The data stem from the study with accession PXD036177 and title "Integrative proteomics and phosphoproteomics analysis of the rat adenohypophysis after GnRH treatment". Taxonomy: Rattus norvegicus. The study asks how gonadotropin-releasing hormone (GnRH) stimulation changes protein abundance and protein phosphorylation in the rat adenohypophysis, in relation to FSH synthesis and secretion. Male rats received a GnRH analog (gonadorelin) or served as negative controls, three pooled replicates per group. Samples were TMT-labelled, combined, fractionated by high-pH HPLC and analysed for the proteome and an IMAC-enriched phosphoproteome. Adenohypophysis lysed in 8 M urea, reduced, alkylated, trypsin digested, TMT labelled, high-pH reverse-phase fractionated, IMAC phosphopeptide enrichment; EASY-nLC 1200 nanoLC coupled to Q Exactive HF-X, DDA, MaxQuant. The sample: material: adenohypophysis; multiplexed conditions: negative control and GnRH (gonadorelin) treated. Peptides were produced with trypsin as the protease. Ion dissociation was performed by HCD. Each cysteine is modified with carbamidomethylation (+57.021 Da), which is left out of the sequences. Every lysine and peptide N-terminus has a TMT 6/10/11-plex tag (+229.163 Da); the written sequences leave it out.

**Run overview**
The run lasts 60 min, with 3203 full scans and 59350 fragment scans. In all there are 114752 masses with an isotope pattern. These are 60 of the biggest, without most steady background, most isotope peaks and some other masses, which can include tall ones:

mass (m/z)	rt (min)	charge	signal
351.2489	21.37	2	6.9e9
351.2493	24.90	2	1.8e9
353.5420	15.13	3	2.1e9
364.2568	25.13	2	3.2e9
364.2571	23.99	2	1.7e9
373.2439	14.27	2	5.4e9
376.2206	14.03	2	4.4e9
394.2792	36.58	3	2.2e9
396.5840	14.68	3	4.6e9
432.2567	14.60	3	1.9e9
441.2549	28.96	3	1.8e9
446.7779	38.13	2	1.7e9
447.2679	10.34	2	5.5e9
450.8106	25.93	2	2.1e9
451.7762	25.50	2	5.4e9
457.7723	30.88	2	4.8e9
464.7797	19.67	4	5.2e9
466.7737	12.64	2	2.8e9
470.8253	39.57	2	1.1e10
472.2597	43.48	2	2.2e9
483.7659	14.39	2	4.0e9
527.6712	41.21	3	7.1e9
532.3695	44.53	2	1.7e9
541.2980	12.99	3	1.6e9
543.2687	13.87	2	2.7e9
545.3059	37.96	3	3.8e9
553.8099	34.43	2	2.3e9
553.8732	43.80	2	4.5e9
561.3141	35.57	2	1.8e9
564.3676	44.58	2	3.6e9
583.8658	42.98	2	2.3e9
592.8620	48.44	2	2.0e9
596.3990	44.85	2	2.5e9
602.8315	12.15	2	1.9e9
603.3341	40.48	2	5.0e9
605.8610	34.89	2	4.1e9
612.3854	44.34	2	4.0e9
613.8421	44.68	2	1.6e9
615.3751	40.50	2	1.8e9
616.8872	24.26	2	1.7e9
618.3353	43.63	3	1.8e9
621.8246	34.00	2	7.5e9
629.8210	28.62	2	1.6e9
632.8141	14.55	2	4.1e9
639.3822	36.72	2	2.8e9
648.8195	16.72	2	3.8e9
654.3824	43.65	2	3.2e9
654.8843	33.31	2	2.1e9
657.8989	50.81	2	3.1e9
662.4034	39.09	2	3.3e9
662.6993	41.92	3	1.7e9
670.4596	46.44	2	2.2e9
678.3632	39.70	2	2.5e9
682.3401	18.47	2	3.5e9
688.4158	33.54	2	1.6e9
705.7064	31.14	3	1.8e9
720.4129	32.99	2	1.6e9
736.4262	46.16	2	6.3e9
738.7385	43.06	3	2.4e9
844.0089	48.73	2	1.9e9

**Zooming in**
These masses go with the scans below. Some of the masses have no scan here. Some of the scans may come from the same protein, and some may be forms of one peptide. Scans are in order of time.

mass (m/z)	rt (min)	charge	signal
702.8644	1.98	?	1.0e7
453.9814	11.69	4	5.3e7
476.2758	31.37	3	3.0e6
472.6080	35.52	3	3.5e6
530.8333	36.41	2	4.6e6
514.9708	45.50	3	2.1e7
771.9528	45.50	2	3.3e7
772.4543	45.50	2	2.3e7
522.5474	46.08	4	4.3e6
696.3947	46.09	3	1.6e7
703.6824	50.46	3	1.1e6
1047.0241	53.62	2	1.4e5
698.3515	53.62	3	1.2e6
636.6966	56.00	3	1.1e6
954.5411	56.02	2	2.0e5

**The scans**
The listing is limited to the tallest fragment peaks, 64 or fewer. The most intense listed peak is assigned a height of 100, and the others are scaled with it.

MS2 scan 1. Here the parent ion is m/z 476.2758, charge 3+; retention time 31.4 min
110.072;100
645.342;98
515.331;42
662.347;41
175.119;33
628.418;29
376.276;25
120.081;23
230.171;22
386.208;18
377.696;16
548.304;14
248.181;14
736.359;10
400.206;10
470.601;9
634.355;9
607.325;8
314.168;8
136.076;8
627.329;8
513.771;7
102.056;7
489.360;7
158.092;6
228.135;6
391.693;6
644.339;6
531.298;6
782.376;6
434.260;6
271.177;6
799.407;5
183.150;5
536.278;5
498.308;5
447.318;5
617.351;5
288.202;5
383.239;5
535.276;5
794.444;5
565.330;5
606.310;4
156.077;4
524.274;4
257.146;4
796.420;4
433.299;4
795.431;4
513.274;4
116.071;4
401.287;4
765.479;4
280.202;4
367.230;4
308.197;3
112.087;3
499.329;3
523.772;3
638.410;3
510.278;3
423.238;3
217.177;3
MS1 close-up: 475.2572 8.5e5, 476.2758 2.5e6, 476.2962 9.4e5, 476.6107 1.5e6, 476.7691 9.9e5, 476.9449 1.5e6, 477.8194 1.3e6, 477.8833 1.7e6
First choice: GFNNHINLIR
Reliability: confident
Peak identities: 110.072 (Imm-H), 112.087 (Imm-R-17), 120.081 (Imm-F), 158.092 (y1-17), 175.119 (y1), 228.135 (internal-IN), 230.171 (tag ion), 271.177 (y2-17), 288.202 (y2), 383.239 (y6(2+)), 391.693 (b5-17(2+)), 400.206 (b5(2+)), 401.287 (y3), 434.260 (b2), 470.601 (p-17(3+)), 498.308 (y4-17), 513.771 (b7(2+)), 515.331 (y4), 548.304 (b3), 628.418 (y5), 634.355 (a4), 644.339 (b4-18), 662.347 (b4), 765.479 (y6), 782.376 (b5-17), 799.407 (b5)

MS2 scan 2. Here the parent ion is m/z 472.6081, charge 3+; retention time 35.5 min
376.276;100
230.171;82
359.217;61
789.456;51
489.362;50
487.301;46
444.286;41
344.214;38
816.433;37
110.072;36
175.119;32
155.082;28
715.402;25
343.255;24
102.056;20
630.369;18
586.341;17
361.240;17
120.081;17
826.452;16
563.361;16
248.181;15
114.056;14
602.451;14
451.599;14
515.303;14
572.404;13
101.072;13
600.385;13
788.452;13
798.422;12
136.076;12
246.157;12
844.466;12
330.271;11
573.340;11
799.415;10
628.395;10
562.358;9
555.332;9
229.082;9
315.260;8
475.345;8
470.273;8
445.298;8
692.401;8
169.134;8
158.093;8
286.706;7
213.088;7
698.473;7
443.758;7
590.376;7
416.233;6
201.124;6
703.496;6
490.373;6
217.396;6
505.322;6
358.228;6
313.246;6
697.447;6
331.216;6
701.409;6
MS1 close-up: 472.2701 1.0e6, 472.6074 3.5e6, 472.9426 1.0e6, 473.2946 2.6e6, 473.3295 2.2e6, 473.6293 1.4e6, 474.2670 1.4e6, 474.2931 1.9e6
First choice: IETQDIQALR
Reliability: confident
Peak identities: 101.072 (Imm-Q), 102.056 (Imm-E), 158.093 (y1-17), 175.119 (y1), 230.171 (tag ion), 315.260 (a1), 343.255 (b1), 470.273 (y4-17), 487.301 (y4), 555.332 (b3-18), 573.340 (b3), 600.385 (y5), 701.409 (b4), 798.422 (b5-18), 816.433 (b5), 826.452 (y7-17)

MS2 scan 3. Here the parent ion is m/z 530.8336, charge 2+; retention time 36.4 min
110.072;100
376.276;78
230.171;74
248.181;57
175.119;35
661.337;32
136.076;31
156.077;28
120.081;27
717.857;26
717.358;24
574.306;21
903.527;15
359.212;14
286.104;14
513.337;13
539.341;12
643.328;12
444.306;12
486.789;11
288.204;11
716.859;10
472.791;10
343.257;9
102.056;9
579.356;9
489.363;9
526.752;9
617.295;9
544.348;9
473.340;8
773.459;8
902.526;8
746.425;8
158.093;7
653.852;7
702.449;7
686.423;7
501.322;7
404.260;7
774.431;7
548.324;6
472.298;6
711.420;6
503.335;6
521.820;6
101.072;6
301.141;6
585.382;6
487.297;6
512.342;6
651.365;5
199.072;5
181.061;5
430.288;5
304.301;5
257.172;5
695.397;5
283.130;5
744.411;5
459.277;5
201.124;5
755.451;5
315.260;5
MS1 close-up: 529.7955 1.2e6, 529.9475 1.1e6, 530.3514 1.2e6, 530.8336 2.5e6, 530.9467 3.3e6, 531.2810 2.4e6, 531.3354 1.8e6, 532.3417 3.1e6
First choice: EILTSLR
Reliability: tentative
Alternatives: ELLTSLR (tentative)
Peak identities for the leading candidate: 102.056 (Imm-E), 158.093 (y1-17), 175.119 (y1), 230.171 (tag ion), 288.204 (y2), 359.212 (b1), 444.306 (a2), 472.298 (b2), 521.820 (p-18(2+)), 585.382 (b3), 686.423 (b4), 702.449 (y6), 755.451 (b5-18), 773.459 (b5)

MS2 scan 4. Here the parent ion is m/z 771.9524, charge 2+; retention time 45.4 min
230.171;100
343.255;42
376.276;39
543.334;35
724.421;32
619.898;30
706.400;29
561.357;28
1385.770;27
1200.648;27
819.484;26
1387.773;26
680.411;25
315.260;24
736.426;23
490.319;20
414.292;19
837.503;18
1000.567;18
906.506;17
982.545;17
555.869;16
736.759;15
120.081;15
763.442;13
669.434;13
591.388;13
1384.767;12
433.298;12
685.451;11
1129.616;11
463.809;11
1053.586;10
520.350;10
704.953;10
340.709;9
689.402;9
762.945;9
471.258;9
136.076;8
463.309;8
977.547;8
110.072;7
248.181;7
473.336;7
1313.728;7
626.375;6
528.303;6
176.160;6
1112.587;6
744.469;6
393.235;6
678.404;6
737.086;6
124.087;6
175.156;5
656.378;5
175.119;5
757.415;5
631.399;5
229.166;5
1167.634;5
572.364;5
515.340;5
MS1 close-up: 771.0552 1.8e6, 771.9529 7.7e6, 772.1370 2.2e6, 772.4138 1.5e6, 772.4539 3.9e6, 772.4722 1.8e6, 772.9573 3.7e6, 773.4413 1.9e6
First choice: IAEYLYANK
Reliability: confident
Peak identities: 136.076 (Imm-Y), 230.171 (tag ion), 315.260 (a1), 343.255 (b1), 376.276 (y1), 414.292 (b2), 490.319 (y2), 515.340 (a3), 543.334 (b3), 561.357 (y3), 678.404 (a4), 706.400 (b4), 724.421 (y4), 762.945 (p-18(2+)), 763.442 (p-17(2+)), 819.484 (b5), 837.503 (y5), 982.545 (b6), 1000.567 (y6), 1053.586 (b7), 1112.587 (y7-17), 1129.616 (y7), 1167.634 (b8), 1200.648 (y8)

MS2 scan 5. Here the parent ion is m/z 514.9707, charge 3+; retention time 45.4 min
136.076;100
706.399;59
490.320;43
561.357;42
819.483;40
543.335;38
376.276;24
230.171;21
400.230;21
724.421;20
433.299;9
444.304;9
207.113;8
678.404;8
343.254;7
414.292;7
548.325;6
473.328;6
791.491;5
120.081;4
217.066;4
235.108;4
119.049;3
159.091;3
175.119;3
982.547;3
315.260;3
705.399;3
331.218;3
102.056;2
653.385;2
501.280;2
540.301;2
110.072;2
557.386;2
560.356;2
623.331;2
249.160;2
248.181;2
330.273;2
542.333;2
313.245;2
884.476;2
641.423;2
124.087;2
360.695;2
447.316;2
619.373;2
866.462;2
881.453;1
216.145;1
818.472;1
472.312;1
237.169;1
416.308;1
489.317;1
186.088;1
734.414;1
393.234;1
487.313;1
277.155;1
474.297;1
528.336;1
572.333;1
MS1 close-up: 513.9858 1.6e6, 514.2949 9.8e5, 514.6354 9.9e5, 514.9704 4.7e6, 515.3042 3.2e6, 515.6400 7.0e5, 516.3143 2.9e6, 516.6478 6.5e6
Same neutral mass as scan 4, in a different charge state and at about the same time. The peaks in common include scan 4's b3, b4, b5, b6, y1, y2, y3 and y4.
First choice: IAEYLYANK
Reliability: confident
Peak identities: 102.056 (Imm-E), 136.076 (Imm-Y), 186.088 (internal-AN), 207.113 (internal-YA-28), 230.171 (tag ion), 235.108 (internal-YA), 249.160 (internal-YL-28), 277.155 (internal-YL), 315.260 (a1), 343.254 (b1), 376.276 (y1), 414.292 (b2), 472.312 (y2-18), 490.320 (y2), 543.335 (b3), 561.357 (y3), 678.404 (a4), 706.399 (b4), 724.421 (y4), 791.491 (a5), 819.483 (b5), 982.547 (b6)

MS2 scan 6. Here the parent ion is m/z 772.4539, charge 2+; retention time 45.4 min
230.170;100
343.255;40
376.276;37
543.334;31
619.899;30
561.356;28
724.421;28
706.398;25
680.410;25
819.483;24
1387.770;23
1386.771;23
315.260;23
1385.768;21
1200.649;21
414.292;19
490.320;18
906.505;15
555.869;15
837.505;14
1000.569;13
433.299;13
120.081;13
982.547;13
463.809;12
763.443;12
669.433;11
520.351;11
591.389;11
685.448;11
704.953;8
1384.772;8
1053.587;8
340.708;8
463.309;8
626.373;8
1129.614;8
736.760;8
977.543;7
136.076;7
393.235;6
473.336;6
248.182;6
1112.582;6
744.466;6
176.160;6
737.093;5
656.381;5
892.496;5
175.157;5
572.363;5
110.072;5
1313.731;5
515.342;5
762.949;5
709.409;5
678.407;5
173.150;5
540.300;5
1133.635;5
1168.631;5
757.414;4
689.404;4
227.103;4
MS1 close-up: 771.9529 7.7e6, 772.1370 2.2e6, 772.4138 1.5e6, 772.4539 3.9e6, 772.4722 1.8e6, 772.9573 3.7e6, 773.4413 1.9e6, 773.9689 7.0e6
First choice: IAEYLYANK isolated at M+1
Reliability: confident
Peak identities: 136.076 (Imm-Y), 230.170 (tag ion), 315.260 (a1), 343.255 (b1), 376.276 (y1), 414.292 (b2), 490.320 (y2), 515.342 (a3), 543.334 (b3), 561.356 (y3), 678.407 (a4), 706.398 (b4), 724.421 (y4), 762.949 (p-18(2+)), 763.443 (p-17(2+)), 819.483 (b5), 837.505 (y5), 982.547 (b6), 1000.569 (y6), 1053.587 (b7), 1112.582 (y7-17), 1129.614 (y7), 1200.649 (y8)

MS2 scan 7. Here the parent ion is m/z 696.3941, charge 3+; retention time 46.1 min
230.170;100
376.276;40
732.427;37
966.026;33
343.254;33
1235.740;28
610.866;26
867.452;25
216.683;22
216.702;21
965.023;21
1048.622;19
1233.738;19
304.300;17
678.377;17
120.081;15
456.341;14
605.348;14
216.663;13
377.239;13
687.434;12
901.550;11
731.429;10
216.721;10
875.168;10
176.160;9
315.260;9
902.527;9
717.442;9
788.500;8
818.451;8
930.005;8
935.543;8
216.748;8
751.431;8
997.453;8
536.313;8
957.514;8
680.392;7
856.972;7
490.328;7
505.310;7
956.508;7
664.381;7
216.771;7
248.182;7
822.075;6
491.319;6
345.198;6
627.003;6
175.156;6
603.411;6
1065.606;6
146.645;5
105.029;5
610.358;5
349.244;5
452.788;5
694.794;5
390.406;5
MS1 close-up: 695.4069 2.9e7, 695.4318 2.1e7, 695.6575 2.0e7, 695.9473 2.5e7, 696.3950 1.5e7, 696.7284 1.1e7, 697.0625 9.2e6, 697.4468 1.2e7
First choice: FVEFDMKPVCK
Reliability: confident
Peak identities: 120.081 (Imm-F), 230.170 (tag ion), 349.244 (a1), 376.276 (y1), 377.239 (b1), 536.313 (y2), 605.348 (b3), 610.866 (y6(2+)), 678.377 (b7(2+)), 732.427 (y4), 867.452 (b5)

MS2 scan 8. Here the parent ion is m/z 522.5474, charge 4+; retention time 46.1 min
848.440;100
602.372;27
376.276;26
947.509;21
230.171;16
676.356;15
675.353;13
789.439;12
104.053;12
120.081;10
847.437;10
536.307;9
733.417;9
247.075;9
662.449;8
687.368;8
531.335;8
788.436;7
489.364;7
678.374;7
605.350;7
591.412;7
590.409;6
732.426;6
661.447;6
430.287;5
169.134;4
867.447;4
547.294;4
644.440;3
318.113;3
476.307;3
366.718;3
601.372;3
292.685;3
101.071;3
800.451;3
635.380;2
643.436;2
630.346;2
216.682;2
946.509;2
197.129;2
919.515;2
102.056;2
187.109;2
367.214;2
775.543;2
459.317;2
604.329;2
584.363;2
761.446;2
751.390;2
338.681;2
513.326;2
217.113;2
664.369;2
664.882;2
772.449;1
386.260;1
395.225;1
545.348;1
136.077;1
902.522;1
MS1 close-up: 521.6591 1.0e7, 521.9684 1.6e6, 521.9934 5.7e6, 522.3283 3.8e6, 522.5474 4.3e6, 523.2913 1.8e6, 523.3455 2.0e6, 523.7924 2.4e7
Same neutral mass as scan 7, in a different charge state and at about the same time. Recurring here: that scan's b3, b5, b7(2+), y1, y2 and y4.
First choice: FVEFDMKPVCK
Reliability: confident
Peak identities: 102.056 (Imm-E), 104.053 (Imm-M), 120.081 (Imm-F), 230.171 (tag ion), 366.718 (y4(2+)), 376.276 (y1), 476.307 (b2), 536.307 (y2), 545.348 (y5(2+)), 604.329 (internal-DMK), 605.350 (b3), 635.380 (y3), 678.374 (b7(2+)), 732.426 (y4), 867.447 (b5)
Likely also present: STEQILATLK, 3+, precursor 521.32. Ions: 489.364 (y2), 547.294 (b3), 590.409 (y3), 661.447 (y4), 675.353 (b4), 788.436 (b5)

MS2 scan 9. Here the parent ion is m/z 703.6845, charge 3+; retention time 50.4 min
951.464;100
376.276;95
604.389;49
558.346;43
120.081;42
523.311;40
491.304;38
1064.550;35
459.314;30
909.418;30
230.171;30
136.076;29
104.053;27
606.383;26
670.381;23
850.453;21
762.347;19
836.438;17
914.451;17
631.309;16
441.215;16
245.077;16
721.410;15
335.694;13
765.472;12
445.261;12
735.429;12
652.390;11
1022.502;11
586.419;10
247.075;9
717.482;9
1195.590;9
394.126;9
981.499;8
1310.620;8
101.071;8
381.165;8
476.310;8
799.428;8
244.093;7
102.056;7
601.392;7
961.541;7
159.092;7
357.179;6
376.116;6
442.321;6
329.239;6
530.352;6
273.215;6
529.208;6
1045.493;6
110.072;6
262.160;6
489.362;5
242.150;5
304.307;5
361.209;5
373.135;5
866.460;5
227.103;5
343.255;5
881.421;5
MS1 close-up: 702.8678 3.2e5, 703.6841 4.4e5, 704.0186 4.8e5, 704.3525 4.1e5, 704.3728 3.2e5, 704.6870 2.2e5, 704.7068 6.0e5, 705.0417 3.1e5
First choice: SQLYDDLMDEFM[+15.9949]K
Reliability: confident
Peak identities: 101.071 (Imm-Q), 102.056 (Imm-E), 104.053 (Imm-M), 120.081 (Imm-F), 136.076 (Imm-Y), 230.171 (tag ion), 242.150 (internal-QL), 245.077 (internal-DE), 247.075 (internal-MD), 262.160 (y2(2+)), 335.694 (y3(2+)), 376.116 (internal-MDE), 376.276 (y1), 394.126 (internal-YDD), 445.261 (b2), 459.314 (y2-64), 523.311 (y2), 530.352 (a3), 558.346 (b3), 606.383 (y3-64), 670.381 (y3), 721.410 (b4), 735.429 (y4-64), 799.428 (y4), 836.438 (b5), 850.453 (y5-64), 914.451 (y5), 951.464 (b6), 981.499 (y6-64), 1045.493 (y6), 1064.550 (b7), 1195.590 (b8), 1310.620 (b9)

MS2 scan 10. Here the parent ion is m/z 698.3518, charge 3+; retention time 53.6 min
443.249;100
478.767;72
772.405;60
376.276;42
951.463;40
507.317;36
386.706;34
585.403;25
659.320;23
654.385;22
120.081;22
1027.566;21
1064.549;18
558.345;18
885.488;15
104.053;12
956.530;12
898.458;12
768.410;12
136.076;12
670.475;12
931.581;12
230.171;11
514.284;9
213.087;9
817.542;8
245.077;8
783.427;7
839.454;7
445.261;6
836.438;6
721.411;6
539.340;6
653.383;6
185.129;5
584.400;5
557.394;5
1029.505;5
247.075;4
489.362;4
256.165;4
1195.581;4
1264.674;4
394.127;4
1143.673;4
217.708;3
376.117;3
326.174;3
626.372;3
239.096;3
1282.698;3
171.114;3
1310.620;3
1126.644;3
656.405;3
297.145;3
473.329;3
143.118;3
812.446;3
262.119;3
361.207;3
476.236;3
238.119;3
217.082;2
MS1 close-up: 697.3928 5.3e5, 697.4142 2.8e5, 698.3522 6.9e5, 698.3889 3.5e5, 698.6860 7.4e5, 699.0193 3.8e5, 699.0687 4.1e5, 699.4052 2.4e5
Relative to scan 9, the neutral mass is about 16.00 Da lighter. The peaks in common include that scan's b3, b4, b5, b6, b7, b8, b9 and y1. Moved by the same mass: that scan's y2 to 507.317, y3 to 654.385, y4 to 783.427, y5 to 898.458, y6 to 1029.505.
First choice: SQLYDDLMDEFMK
Reliability: confident
Peak identities: 104.053 (Imm-M), 120.081 (Imm-F), 136.076 (Imm-Y), 230.171 (tag ion), 376.117 (internal-MDE), 376.276 (y1), 394.127 (internal-YDD), 445.261 (b2), 507.317 (y2), 558.345 (b3), 654.385 (y3), 721.411 (b4), 783.427 (y4), 836.438 (b5), 898.458 (y5), 951.463 (b6), 1029.505 (y6), 1064.549 (b7), 1195.581 (b8), 1310.620 (b9)

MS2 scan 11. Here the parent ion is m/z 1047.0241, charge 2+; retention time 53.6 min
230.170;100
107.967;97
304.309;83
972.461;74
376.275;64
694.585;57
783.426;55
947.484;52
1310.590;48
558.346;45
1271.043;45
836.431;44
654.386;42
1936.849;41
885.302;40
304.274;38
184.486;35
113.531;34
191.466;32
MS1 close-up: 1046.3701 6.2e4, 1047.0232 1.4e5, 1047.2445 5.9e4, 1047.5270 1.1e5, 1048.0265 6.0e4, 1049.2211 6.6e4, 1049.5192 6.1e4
The same neutral mass as scan 10, in a different charge state and at about the same time. The peaks in common include scan 10's b3, b5, y1, y3 and y4.
First choice: SQLYDDLMDEFMK
Reliability: fairly confident
Peak identities: 230.170 (tag ion), 376.275 (y1), 558.346 (b3), 654.386 (y3), 783.426 (y4), 836.431 (b5), 1310.590 (b9)

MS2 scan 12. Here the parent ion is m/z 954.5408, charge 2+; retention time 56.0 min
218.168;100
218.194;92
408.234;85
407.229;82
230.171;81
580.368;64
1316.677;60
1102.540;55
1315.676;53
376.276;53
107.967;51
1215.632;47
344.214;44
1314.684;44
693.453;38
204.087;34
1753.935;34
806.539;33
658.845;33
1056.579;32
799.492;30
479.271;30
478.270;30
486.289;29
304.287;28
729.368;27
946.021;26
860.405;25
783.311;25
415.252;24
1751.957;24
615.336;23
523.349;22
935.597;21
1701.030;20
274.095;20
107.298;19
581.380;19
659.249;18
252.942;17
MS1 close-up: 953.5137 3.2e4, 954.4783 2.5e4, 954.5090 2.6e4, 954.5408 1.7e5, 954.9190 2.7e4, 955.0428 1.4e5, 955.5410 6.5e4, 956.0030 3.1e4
First choice: NAAENMLEILGFK
Reliability: confident
Peak identities: 230.171 (tag ion), 344.214 (b1), 376.276 (y1), 415.252 (b2), 486.289 (b3), 523.349 (y2), 580.368 (y3), 615.336 (b4), 693.453 (y4), 729.368 (b5), 806.539 (y5), 860.405 (b6), 946.021 (p-17(2+)), 1102.540 (b8), 1215.632 (b9)

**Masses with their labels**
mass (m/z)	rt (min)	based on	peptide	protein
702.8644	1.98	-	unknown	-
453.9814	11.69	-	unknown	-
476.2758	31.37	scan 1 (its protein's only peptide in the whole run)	GFNNHINLIR	Ttc13 (rests on one peptide)
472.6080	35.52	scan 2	IETQDIQALR	Me2
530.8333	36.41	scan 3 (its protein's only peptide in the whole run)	EILTSLR (I or L uncertain)	Cspg4b (rests on one peptide)
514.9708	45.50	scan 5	IAEYLYANK	Me2
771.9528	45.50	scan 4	IAEYLYANK	Me2
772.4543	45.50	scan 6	IAEYLYANK isolated at M+1	Me2
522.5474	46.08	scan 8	FVEFDMKPVCK	a variant or close relative of LIM and senescent cell antigen-like-containing domain protein (A6K3T2)
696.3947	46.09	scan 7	FVEFDMKPVCK	a variant or close relative of LIM and senescent cell antigen-like-containing domain protein (A6K3T2)
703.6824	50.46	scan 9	SQLYDDLMDEFM[+15.9949]K	Me2
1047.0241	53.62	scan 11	SQLYDDLMDEFMK	Me2
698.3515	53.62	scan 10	SQLYDDLMDEFMK	Me2
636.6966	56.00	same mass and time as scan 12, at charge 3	NAAENMLEILGFK	Stau1
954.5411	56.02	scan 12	NAAENMLEILGFK	Stau1

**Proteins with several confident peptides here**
- Scans 2, 4, 5, 6, 9, 10 and 11: 3 peptides of Malic enzyme (Me2, A0A0G2K502). These scans cover residues 72-81, 242-254 and 544-552 of its 598 residues.